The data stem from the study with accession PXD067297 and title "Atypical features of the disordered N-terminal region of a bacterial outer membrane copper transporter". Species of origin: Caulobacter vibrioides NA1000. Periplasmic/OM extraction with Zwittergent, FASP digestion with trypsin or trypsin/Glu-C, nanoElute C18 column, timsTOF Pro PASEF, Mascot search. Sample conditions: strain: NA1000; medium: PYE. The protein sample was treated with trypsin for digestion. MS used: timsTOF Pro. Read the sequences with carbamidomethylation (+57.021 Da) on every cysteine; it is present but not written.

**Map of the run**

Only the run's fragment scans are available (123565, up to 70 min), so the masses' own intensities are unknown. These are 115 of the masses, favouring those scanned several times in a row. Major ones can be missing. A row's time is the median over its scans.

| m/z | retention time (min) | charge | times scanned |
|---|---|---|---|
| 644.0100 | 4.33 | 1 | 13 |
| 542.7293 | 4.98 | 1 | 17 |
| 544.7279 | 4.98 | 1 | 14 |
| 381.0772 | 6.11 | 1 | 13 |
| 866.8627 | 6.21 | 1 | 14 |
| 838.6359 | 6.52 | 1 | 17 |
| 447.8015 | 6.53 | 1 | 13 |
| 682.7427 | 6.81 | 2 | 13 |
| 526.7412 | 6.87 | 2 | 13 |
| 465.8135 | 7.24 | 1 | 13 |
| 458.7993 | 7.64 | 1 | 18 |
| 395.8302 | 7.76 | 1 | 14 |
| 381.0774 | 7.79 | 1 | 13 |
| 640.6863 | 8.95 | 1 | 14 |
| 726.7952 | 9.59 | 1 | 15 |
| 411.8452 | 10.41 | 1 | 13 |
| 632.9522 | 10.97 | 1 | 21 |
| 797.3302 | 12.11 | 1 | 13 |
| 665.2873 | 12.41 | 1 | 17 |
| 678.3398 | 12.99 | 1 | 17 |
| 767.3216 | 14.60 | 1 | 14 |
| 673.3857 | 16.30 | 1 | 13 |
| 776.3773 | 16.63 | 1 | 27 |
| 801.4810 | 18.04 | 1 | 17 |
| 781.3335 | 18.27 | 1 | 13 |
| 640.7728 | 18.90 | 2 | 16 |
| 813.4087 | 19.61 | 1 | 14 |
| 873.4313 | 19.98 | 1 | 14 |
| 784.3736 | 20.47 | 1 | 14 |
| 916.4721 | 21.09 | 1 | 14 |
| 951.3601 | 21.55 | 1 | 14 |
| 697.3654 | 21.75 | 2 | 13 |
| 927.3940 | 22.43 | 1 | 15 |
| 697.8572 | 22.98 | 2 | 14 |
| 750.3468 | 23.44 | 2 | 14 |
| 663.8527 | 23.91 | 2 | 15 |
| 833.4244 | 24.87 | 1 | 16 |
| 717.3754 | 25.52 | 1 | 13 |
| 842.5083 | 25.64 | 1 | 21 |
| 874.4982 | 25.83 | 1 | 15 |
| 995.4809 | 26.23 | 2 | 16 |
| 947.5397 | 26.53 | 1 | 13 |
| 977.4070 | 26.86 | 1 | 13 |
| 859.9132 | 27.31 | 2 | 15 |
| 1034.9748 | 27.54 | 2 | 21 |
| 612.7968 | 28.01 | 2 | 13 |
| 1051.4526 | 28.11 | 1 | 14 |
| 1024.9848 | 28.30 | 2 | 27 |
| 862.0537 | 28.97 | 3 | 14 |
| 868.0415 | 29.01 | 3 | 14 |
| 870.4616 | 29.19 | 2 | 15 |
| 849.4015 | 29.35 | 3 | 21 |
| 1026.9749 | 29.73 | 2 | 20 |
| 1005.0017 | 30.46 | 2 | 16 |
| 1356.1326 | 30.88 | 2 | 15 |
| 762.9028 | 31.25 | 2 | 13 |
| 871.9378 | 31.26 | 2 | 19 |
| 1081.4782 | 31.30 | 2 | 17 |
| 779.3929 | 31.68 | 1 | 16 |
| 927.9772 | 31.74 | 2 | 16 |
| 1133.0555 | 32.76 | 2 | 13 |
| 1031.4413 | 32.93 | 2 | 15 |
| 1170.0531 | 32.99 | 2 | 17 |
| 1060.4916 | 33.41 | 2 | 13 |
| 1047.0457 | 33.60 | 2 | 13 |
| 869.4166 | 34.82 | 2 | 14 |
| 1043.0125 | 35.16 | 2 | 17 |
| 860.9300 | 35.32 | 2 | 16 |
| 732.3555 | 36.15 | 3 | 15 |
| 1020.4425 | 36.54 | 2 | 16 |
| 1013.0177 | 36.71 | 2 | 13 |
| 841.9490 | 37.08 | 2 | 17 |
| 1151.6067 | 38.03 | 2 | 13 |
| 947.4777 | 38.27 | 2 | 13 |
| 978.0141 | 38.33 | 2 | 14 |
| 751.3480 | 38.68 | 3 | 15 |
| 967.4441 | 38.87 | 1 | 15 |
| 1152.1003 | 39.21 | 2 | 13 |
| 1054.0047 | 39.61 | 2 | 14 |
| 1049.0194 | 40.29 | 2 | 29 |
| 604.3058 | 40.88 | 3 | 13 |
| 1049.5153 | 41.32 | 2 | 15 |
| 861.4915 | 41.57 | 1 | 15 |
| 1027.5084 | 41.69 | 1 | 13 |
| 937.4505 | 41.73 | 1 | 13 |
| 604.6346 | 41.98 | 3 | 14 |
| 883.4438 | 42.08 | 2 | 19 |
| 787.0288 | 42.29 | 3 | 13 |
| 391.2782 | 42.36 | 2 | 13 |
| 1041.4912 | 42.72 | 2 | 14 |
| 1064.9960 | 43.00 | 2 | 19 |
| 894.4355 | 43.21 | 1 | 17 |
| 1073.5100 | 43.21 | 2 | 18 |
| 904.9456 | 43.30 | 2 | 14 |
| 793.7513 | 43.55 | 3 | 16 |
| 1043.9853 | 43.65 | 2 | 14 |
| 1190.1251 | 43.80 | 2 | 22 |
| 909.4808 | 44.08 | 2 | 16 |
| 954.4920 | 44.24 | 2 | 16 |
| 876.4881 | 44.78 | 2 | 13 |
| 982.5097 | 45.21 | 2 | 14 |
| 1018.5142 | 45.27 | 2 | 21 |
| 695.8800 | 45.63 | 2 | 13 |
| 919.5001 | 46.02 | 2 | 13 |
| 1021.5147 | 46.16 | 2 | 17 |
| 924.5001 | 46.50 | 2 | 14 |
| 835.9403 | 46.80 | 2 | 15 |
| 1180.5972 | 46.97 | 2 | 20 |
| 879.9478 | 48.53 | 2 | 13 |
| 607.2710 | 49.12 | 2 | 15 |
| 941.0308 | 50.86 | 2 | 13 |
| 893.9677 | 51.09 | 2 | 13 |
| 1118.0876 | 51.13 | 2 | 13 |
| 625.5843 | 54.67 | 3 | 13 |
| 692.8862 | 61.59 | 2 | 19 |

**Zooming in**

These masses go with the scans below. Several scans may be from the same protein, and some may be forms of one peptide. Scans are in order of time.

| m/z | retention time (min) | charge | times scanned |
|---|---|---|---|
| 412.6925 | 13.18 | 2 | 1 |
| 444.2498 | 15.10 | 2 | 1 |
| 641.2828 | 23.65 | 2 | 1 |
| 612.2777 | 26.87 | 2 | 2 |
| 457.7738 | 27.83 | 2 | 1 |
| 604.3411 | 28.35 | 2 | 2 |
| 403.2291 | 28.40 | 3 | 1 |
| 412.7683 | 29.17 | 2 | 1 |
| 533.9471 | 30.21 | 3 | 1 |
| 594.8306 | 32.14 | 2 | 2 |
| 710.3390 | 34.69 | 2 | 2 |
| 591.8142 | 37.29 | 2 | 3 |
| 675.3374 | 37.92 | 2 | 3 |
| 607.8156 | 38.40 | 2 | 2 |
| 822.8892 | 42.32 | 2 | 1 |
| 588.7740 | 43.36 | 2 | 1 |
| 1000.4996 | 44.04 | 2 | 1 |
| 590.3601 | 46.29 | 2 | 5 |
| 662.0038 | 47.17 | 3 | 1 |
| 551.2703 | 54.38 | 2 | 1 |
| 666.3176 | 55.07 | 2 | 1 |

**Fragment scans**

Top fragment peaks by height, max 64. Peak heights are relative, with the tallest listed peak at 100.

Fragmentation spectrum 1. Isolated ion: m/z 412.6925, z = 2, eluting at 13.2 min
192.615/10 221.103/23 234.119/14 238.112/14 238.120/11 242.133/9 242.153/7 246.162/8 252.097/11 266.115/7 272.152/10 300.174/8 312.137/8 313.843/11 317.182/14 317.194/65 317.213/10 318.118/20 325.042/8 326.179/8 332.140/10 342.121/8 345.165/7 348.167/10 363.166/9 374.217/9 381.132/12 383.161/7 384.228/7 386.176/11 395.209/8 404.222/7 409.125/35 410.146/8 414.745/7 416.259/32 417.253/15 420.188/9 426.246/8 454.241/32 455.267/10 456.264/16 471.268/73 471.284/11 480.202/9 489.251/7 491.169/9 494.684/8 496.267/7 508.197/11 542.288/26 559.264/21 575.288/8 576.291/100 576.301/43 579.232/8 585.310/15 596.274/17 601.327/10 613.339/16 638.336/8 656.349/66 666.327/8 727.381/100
Candidate: [-17.0265]-QHCVAAR (0.90)
Marked peaks:
ion	m/z
y5	576.291
y3	317.194
b3	409.125
y4	416.259
a2	221.103
y5-NH3	559.264
a3	381.132
b4	508.197
b4-NH3	491.169
a4	480.202
b5	579.232

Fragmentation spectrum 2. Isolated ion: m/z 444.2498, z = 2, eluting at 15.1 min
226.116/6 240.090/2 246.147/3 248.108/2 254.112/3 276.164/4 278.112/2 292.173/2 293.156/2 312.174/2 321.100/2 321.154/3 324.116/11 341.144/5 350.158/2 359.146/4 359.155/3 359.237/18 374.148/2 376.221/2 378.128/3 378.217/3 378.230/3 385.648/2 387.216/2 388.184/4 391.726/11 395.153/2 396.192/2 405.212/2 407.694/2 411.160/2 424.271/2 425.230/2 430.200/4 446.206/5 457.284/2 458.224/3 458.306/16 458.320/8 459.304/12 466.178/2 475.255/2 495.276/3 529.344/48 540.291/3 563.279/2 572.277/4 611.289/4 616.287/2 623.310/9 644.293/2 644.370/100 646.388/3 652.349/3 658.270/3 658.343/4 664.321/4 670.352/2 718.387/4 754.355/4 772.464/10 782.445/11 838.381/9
Candidate: DKDAVIAR (0.99)
Marked peaks:
ion	m/z
y6	644.370
y5	529.344
y3	359.237
y4	458.306
y7	772.464
b2-H2O	226.116
b3-H2O	341.144
b3	359.155

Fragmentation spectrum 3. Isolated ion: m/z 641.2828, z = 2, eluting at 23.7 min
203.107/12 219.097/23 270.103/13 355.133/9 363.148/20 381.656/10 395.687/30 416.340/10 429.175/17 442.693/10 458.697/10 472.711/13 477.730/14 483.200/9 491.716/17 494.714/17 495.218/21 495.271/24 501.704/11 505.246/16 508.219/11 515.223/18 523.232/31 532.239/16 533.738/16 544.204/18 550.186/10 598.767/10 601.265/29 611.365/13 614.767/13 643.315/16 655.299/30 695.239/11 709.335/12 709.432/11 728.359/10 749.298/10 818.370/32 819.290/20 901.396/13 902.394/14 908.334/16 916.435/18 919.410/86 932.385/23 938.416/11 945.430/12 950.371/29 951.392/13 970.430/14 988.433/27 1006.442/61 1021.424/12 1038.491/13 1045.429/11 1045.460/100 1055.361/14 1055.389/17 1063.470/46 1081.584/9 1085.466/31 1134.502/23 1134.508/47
Candidate: ILMHCYTSGAE (0.99)
Marked peaks:
ion	m/z
b9-H2O	1045.460
b7	919.410
b8	1006.442
b10	1134.508
b9	1063.470
b6	818.370
b9-H2O^2+	523.232
b5	655.299
b8-H2O	988.433
b4	495.271
y2	219.097
y4	363.148
y9	1055.389
b8-H2O^2+	494.714
b9^2+	532.239
b7-H2O 13C	902.394
b7-H2O	901.396

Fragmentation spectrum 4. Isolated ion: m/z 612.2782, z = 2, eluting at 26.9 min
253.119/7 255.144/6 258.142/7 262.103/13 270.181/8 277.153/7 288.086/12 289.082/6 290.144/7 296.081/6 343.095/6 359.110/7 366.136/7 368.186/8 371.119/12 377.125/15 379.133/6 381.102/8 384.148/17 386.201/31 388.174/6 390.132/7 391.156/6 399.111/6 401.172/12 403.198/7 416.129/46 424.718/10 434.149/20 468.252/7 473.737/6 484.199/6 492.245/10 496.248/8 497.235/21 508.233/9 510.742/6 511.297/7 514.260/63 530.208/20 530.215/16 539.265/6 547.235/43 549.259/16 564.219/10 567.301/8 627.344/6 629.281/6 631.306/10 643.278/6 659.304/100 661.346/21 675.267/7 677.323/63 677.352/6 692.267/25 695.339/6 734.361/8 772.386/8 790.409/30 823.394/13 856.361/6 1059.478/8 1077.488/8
Candidate: QSGQLYLGDNE (0.99)
Marked peaks:
ion	m/z
b6-H2O	659.304
b5	514.260
b6	677.323
y5	547.235
internal SGQL	386.201
b7	790.409
b5-NH3	497.235
y5-NH3	530.208
y4	434.149
b4-NH3	384.148
y3	377.125
y7	823.394
y2	262.103
b4	401.172
b7-H2O	772.386
b5-H2O	496.248
y10-H2O	1077.488
b10-NH3	1059.478
internal LY	277.153

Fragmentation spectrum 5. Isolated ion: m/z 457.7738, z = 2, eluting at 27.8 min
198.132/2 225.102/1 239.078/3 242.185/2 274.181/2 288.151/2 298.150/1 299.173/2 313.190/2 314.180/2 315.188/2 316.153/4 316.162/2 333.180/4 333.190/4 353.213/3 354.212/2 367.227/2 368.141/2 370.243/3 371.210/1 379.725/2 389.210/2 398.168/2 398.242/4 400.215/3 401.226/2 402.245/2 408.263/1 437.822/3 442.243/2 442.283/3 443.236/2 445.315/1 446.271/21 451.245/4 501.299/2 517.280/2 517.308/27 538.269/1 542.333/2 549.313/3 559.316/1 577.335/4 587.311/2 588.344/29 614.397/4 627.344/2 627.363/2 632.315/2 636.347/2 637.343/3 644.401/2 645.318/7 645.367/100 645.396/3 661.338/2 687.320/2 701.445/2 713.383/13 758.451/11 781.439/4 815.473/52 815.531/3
Candidate: VGLGAALSAR (0.99)
Marked peaks:
ion	m/z
y7	645.367
y9	815.473
y6	588.344
y5	517.308
y4	446.271
y8	758.451
b5	398.242
y3	333.190
a5	370.243
internal GLGA	299.173
y7-H2O^2+	314.180
a3	242.185
y3-NH3	316.162
y8^2+	379.725
y7-H2O	627.363
y8-NH3^2+	371.210

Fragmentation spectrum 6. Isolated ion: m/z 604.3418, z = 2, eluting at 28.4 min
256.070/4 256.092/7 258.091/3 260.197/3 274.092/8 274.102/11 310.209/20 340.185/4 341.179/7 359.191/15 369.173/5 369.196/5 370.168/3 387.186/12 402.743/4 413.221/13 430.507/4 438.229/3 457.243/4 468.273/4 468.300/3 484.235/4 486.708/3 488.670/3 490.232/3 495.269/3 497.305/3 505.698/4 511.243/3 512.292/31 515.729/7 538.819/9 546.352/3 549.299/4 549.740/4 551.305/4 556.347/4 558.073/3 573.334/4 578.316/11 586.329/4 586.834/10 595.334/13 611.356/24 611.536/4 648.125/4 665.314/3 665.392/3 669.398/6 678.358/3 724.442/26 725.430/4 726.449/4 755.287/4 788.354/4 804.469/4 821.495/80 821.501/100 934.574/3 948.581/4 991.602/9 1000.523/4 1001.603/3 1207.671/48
Candidate: ESGLPLVVHTR (0.99)
Marked peaks:
ion	m/z
y7	821.501
parent	1207.671
y4	512.292
y6	724.442
y5	611.356
internal PLV	310.209
a4	359.191
y3	413.221
parent-H2O^2+	595.334
b4	387.186
b3	274.102
y9	991.602
b3-H2O	256.092
b4-H2O	369.173
y7-NH3^2+	402.743
b5	484.235
y7-NH3	804.469
y8	934.574
y4-NH3	495.269

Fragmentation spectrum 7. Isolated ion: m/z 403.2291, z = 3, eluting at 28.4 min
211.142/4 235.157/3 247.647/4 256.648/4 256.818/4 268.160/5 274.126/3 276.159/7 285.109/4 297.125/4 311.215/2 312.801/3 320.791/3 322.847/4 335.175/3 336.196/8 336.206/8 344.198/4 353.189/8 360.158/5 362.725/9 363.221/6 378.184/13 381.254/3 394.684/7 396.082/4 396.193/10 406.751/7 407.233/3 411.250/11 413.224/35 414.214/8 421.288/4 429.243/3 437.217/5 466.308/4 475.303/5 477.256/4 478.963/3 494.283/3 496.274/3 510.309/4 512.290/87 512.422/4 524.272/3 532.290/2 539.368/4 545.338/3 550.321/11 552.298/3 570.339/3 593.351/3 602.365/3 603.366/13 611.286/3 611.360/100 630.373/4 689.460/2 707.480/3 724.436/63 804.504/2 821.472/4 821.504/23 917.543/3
Same neutral mass as scan 6, in a different charge state and at about the same time. Recurring here: scan 6's y3, y4, y5, y6 and y7.
Candidate: ESGLPLVVHTR (0.99)
Marked peaks:
ion	m/z
y5	611.360
y4	512.290
y6	724.436
y3	413.224
y7	821.504
y7^2+	411.250
y3-NH3	396.193
y6^2+	362.725
internal LP	211.142
y4-H2O^2+	247.647
y4^2+	256.648
y4-H2O	494.283
y5-H2O	593.351
y8-NH3	917.543

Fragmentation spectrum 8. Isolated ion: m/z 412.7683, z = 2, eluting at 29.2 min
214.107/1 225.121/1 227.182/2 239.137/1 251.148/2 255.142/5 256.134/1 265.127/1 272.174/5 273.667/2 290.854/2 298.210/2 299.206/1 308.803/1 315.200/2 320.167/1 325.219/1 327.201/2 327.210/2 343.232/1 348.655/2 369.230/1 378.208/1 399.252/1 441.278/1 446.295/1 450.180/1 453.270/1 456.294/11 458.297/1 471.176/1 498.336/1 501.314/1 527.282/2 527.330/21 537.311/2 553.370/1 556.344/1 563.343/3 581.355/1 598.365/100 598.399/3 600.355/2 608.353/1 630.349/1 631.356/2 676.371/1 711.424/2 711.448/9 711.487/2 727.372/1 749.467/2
Candidate: LIAAALPR (0.99)
Marked peaks:
ion	m/z
y6	598.365
y5	527.330
y4	456.294
y7	711.448
y2	272.174
y2-NH3	255.142
internal IAAA	327.201
b3	298.210
b6	553.370

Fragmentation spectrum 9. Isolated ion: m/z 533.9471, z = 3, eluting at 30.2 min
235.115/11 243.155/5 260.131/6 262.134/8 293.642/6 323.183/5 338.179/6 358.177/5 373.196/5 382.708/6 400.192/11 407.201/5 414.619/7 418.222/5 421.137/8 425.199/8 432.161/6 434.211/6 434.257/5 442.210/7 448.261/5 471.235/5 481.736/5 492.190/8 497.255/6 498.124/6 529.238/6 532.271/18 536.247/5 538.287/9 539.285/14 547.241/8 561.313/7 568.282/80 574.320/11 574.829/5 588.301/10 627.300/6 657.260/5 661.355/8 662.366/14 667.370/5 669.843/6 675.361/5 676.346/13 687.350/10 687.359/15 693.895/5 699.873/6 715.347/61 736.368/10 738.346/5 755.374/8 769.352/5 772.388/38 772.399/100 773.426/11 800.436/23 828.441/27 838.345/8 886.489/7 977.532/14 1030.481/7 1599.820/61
Candidate: RNEPAFLPHIYDK (0.99)
Marked peaks:
ion	m/z
y6	772.399
b5	568.282
b6	715.347
parent	1599.820
b7	828.441
a7	800.436
a6	687.359
b3	400.192
y4	538.287
y6-NH3	755.374
y3	425.199
b4	497.255
internal HIYD	529.238
b11^2+	669.843
y5^2+	338.179
b6^2+	358.177
a2	243.155

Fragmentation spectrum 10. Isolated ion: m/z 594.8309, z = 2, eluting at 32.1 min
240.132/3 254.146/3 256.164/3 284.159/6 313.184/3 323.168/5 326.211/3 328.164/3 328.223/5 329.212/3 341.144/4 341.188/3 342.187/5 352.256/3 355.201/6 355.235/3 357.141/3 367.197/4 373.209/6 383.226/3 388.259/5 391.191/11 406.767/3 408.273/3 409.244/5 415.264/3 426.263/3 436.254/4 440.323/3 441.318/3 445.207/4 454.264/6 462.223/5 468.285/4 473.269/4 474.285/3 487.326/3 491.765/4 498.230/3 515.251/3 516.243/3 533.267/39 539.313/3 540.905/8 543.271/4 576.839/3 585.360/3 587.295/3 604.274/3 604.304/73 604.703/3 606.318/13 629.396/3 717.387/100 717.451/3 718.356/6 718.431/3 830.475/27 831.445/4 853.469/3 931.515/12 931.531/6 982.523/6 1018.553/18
Candidate: AVSTLLAAASER (0.99)
Marked peaks:
ion	m/z
y7	717.387
y6	604.304
y5	533.267
y8	830.475
y10	1018.553
y9	931.515
y3	391.191
b5-H2O	454.264
internal TLL	328.223
y4	462.223
y4-NH3	445.207
internal LAA	256.164
b4-H2O	341.188
y5-H2O	515.251
b6	585.360
y5-NH3	516.243
b3-H2O	240.132

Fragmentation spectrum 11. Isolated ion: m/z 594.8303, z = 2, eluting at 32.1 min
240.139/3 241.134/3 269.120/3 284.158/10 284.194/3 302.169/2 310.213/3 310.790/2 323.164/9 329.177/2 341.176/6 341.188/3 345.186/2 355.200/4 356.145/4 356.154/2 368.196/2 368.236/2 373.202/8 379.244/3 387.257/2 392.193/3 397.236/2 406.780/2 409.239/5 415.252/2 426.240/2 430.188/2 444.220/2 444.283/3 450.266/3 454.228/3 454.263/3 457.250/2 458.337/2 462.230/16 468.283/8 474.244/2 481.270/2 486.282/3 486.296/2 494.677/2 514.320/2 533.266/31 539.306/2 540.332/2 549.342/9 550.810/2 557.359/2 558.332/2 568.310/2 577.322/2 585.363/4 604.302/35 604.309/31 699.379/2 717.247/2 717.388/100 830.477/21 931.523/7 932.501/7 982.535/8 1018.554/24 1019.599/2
The same precursor as scan 10 and at about the same time. Recurring here: that scan's b6, y4, y5, y6, y7, y8, y9 and y10.
Candidate: AVSTLLAAASER (0.99)
Marked peaks:
ion	m/z
y7	717.388
y6	604.302
y5	533.266
y10	1018.554
y8	830.477
y4	462.230
internal STL-H2O	284.158
y9	931.523
b6	585.363
b5-H2O	454.263
b4-H2O	341.188
y4-H2O	444.220
y7-H2O	699.379
internal STLL	415.252
internal STL	302.169
y11-NH3^2+	550.810

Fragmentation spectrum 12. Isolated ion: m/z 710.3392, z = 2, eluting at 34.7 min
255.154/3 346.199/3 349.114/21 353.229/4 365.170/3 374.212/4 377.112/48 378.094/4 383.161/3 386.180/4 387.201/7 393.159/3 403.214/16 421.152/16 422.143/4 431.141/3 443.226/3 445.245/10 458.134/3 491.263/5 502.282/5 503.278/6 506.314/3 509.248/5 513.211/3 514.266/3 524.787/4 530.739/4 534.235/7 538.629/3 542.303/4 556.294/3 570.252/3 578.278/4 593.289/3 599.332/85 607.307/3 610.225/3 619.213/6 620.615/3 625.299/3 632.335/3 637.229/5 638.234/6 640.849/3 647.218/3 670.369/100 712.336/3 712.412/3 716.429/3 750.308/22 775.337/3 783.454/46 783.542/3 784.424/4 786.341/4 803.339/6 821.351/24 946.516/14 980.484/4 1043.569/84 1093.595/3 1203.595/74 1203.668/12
Candidate: TDCPYLAPVPMR (0.99)
Marked peaks:
ion	m/z
y6	670.369
y5	599.332
y9	1043.569
y10	1203.595
b3	377.112
y7	783.454
b7	821.351
b6	750.308
a3	349.114
internal CPY	421.152
y3	403.214
y8	946.516
internal PYLA	445.245
internal CPYL	534.235
b7-H2O	803.339
b5-H2O	619.213
y4	502.282
b5	637.229

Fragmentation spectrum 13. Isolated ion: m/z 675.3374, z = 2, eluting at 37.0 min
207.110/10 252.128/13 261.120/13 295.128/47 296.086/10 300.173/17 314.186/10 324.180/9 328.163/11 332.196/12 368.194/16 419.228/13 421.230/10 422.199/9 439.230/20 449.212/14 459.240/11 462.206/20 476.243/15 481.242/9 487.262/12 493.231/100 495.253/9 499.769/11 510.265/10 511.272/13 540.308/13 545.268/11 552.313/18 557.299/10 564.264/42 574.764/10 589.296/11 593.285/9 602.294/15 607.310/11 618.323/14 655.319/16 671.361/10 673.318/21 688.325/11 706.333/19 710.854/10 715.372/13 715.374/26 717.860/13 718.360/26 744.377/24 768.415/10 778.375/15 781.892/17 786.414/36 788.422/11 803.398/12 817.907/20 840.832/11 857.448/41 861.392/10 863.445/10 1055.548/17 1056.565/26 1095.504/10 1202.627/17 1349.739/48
Candidate: IAYAGPAAAAPTFE (0.99)
Marked peaks:
ion	m/z
y4	493.231
y2	295.128
y5	564.264
b10	857.448
b9	786.414
b8	715.374
y7	706.333
b12	1055.548
b5	476.243
b4	419.228
y7-H2O	688.325

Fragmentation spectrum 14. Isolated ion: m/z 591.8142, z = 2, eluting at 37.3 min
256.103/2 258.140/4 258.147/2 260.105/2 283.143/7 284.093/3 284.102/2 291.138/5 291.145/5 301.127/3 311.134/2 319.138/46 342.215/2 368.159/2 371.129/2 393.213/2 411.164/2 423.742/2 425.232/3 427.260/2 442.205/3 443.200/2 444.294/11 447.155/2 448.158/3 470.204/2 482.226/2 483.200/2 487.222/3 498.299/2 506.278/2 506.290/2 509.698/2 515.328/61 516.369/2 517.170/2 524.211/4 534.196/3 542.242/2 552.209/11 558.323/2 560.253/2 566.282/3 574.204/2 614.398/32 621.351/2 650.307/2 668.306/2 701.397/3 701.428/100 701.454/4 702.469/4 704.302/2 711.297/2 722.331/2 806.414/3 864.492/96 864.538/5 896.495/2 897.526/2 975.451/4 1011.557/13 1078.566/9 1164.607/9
Candidate: NGFYSVALVGR (0.99)
Marked peaks:
ion	m/z
y7	701.428
y8	864.492
y5	515.328
b3	319.138
y6	614.398
y9	1011.557
y4	444.294
b5-NH3	552.209
a3	291.145
b3-H2O	301.127
y4-NH3	427.260
y5-NH3	498.299
internal GFY	368.159
y9^2+	506.290
b6	668.306
y7-H2O^2+	342.215
y8-H2O^2+	423.742

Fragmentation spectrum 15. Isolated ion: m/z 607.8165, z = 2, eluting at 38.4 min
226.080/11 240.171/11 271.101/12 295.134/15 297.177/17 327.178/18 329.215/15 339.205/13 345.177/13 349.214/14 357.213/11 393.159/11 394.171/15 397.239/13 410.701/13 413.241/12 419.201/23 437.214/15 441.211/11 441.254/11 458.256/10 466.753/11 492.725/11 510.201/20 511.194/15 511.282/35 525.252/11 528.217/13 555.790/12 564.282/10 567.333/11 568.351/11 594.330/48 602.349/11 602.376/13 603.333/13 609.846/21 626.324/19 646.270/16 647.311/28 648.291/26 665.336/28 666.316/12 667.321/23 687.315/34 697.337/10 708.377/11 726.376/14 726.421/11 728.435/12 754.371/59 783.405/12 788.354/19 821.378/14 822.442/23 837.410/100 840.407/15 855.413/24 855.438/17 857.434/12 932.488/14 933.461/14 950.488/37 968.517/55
Candidate: ENPGLTAATLVE (0.70)
Marked peaks:
ion	m/z
b9-H2O	837.410
b8	754.371
b10	968.517
b10-H2O	950.488
b7-H2O	665.336
b9	855.413
a8	726.376
internal TAAT	345.177
y6	603.333
b7-NH3	666.316
internal LTAA	357.213
b2-H2O	226.080

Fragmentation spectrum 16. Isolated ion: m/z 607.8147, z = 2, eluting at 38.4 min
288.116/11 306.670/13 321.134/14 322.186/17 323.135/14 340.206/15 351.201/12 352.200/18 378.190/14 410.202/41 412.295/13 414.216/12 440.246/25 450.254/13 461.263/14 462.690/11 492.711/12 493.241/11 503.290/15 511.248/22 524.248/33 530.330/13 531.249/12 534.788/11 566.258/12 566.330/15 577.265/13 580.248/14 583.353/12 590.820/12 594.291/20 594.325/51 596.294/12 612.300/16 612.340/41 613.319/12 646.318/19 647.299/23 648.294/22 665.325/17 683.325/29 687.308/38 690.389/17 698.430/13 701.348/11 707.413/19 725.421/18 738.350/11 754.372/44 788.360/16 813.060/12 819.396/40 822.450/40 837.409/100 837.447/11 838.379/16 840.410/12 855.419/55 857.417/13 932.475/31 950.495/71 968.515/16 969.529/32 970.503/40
Candidate: ENPGLTAATLVE (0.99)
Marked peaks:
ion	m/z
b9-H2O	837.409
b10-H2O	950.495
b9	855.419
b8	754.372
b7	683.325
internal PGLTA	440.246
b5	511.248
b6-H2O	594.291
b7-H2O	665.325
b9-NH3	838.379
b10	968.515
b6	612.300
b3-H2O	323.135
y4	461.263
b5-H2O	493.241

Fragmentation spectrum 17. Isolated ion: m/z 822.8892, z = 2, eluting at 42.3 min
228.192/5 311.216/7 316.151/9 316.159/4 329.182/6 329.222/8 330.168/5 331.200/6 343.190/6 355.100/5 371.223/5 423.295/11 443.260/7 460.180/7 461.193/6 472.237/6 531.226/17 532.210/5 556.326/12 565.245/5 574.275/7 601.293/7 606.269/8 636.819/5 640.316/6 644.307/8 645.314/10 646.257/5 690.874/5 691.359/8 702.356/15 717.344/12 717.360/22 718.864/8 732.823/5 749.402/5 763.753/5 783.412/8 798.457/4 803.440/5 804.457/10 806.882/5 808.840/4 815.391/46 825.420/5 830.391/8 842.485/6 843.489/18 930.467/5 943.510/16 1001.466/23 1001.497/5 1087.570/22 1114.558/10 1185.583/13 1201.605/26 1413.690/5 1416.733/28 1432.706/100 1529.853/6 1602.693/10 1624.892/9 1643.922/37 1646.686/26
Candidate: ACDLAIWDVERPAE (0.99)
Marked peaks:
ion	m/z
y7	815.391
y8	1001.466
b5	531.226
y10	1185.583
y9	1114.558
y3	316.151
b7	830.391
b6	644.307
y5	601.293
b4	460.180
y12	1413.690

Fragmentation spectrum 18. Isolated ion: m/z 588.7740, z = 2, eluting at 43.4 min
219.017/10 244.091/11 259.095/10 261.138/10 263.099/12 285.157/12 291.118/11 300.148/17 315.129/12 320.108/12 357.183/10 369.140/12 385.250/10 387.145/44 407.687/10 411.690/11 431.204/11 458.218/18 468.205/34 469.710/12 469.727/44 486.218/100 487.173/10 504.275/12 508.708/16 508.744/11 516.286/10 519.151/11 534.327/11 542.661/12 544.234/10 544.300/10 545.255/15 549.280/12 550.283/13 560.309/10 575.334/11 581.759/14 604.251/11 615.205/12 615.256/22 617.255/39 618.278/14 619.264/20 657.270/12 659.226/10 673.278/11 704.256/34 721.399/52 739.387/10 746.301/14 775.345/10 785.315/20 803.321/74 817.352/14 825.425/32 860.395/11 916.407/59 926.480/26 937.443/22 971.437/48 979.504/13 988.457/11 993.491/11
Candidate: EADAVMGEILE (0.98)
Marked peaks:
ion	m/z
b5	486.218
b8	803.321
b9	916.407
b4	387.145
b6	617.255
b5-H2O	468.205
b8-H2O	785.315
b4-H2O	369.140

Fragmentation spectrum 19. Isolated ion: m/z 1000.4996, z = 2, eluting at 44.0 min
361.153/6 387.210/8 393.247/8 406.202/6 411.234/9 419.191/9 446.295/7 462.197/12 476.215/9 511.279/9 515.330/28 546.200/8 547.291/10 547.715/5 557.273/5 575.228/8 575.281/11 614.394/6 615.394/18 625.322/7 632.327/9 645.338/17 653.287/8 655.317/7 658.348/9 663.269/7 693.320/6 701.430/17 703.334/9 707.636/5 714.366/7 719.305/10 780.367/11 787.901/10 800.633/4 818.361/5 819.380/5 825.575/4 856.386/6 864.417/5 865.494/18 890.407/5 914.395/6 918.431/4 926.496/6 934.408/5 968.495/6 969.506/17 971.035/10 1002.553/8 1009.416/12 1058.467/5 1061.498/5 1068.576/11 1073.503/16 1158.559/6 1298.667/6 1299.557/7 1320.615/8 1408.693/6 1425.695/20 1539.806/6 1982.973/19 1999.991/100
Relative to scan 14, this peptide measures about 817.37 Da heavier. Shared peaks include scan 14's y5, y6 and y7.
Candidate: VM[+15.9949]NTLQDNGFYSVALVGR (0.99)
Marked peaks:
ion	m/z
y5	515.330
y13	1425.695
y7	701.430
b4	462.197
b5	575.281
y10	1068.576
a5	547.291
b6	703.334
internal M[+15.9949]NTL	476.215
b11	1299.557
y13-NH3	1408.693
b3	361.153
b8-H2O	914.395
parent-CH4SO^2+	968.495
y6	614.394
b7	818.361
b5-H2O	557.273

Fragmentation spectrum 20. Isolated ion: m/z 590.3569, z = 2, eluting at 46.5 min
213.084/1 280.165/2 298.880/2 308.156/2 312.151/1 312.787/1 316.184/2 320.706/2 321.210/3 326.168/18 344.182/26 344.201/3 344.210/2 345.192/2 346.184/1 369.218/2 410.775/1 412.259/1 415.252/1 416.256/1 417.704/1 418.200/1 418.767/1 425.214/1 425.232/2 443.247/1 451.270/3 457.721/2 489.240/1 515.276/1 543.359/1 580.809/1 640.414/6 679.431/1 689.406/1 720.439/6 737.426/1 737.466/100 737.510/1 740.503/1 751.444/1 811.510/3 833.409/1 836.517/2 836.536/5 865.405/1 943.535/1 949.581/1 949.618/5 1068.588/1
Candidate: ETLVPPIAALR (0.99)
Marked peaks:
ion	m/z
y7	737.466
b3	344.182
b3-H2O	326.168
y6	640.414
y7-NH3	720.439
y8	836.536
y9	949.618
b4-H2O	425.232
y6^2+	320.706
a3	316.184
b4	443.247
y5	543.359
y8^2+	418.767
b2-H2O	213.084
a4	415.252

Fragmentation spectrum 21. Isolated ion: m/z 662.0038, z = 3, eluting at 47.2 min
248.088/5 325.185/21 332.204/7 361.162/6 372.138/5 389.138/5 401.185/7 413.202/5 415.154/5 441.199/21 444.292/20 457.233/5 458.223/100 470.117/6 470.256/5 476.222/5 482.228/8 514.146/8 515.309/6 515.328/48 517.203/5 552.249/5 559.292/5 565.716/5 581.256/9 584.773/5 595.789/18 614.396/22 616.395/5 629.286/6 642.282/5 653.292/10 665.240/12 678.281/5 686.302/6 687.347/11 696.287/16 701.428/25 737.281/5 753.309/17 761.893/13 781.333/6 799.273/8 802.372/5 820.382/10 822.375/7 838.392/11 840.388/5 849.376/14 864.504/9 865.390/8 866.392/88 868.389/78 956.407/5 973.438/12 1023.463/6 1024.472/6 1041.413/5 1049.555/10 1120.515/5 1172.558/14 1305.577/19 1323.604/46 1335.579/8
Against scan 19, the neutral mass is about 16.00 Da lighter. Shared peaks include that scan's y5, y6 and y7. Shifted by that mass: scan 19's b5 to 559.292, b6 to 687.347, b7 to 802.372.
Candidate: VMNTLQDNGFYSVALVGR (0.99)
Marked peaks:
ion	m/z
y5	515.328
y7	701.428
y6	614.396
y4	444.292
b9	973.438
b6	687.347
b5	559.292
b9-NH3	956.407
b10	1120.515
b7	802.372

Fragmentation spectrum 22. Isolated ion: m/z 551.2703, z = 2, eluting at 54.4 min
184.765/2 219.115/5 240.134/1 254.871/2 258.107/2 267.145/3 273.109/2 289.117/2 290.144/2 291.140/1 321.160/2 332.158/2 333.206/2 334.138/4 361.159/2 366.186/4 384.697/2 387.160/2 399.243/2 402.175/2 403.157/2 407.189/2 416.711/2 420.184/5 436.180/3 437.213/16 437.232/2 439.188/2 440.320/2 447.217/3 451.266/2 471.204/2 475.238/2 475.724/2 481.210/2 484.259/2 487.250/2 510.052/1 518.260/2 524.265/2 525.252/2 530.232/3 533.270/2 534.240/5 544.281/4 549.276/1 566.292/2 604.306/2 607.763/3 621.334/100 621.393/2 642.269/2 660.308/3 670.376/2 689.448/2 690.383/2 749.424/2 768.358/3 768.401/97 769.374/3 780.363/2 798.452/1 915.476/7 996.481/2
Candidate: DAFFALFDR (0.99)
Marked peaks:
ion	m/z
y5	621.334
y6	768.401
y3	437.213
y7	915.476
y3-NH3	420.184
b3	334.138
b4	481.210
y2	290.144
y4-NH3	533.270
y5-NH3	604.306

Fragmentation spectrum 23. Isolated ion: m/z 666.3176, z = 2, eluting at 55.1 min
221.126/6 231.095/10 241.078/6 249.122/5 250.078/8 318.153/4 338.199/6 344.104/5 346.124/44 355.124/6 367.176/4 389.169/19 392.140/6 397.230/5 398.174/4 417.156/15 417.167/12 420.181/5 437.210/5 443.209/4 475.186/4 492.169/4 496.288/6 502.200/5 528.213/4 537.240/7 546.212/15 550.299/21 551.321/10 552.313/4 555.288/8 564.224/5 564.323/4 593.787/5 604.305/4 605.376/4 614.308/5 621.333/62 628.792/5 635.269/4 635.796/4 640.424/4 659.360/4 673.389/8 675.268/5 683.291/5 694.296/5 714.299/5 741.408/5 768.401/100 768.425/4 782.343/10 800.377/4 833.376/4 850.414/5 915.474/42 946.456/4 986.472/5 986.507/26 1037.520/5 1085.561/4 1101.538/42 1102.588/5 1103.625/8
Compared with scan 22, the neutral mass is about 230.09 Da heavier. The peaks in common include that scan's y3, y5, y6 and y7. Shifted by that mass: that scan's b3 to 564.224 (b5 here).
Candidate: TEDAFFALFDR (0.99)
Marked peaks:
ion	m/z
y6	768.401
y5	621.333
b3	346.124
y9	1101.538
y7	915.474
y8	986.507
y4	550.299
b5-H2O	546.212
b4	417.167
b7	782.343
b2	231.095
y3	437.210
b5	564.224
y3-NH3	420.181
y5-NH3	604.305

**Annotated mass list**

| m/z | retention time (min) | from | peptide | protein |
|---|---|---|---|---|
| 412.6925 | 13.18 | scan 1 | [-17.0265]-QHCVAAR | Mg-dependent Dnase TatD (A0A0H3C8G2) |
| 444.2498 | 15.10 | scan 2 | DKDAVIAR | Mg-dependent Dnase TatD (A0A0H3C8G2) |
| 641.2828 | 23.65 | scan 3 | ILMHCYTSGAE | Mg-dependent Dnase TatD (A0A0H3C8G2) |
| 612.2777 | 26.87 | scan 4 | QSGQLYLGDNE | exbD |
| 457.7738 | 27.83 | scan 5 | VGLGAALSAR | malK |
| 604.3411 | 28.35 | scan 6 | ESGLPLVVHTR | Mg-dependent Dnase TatD (A0A0H3C8G2) |
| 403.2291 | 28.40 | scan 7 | ESGLPLVVHTR | Mg-dependent Dnase TatD (A0A0H3C8G2) |
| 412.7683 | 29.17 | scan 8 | LIAAALPR | hutI |
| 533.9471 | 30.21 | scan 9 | RNEPAFLPHIYDK | Mg-dependent Dnase TatD (A0A0H3C8G2) |
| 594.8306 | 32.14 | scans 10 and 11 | AVSTLLAAASER | malK |
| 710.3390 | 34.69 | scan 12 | TDCPYLAPVPMR | Mg-dependent Dnase TatD (A0A0H3C8G2) |
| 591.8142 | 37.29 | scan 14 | NGFYSVALVGR | exbD |
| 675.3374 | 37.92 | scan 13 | IAYAGPAAAAPTFE | hutI |
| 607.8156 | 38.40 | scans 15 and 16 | ENPGLTAATLVE | Mg-dependent Dnase TatD (A0A0H3C8G2) |
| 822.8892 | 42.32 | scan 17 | ACDLAIWDVERPAE | hutI |
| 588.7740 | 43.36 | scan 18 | EADAVMGEILE | Mg-dependent Dnase TatD (A0A0H3C8G2) |
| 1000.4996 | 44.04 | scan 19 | VM[+15.9949]NTLQDNGFYSVALVGR | exbD |
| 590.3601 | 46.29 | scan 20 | ETLVPPIAALR | hutI |
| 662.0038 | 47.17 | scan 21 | VMNTLQDNGFYSVALVGR | exbD |
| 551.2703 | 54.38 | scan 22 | DAFFALFDR | Mg-dependent Dnase TatD (A0A0H3C8G2) |
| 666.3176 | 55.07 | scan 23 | TEDAFFALFDR | Mg-dependent Dnase TatD (A0A0H3C8G2) |

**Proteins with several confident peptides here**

- Scans 1, 2, 3, 6, 7, 9, 12, 16, 18, 22 and 23: 10 peptides of Mg-dependent Dnase TatD (CCNA_01898, A0A0H3C8G2). These scans cover residues 20-27, 72-83, 116-144, 154-164, 206-217, 220-232 and 248-258 of its 262 residues. Scan 15 may belong here too.
- Scans 4, 14, 19 and 21: 3 peptides of TonB accessory protein exbD (exbD, A0A0H3C9Q8). These scans cover residues 73-83 and 123-140 of its 144 residues.
- Scans 5, 10 and 11: 2 peptides of Maltose/maltodextrin transport ATP-binding protein malK (malK, A0A0H3C9U1). These scans cover residues 115-124 and 236-247 of its 249 residues.
- Scans 8, 13, 17 and 20: 4 peptides of Imidazolonepropionase (hutI, B8H2S2). These scans cover residues 37-50, 117-124, 294-304 and 370-383 of its 401 residues.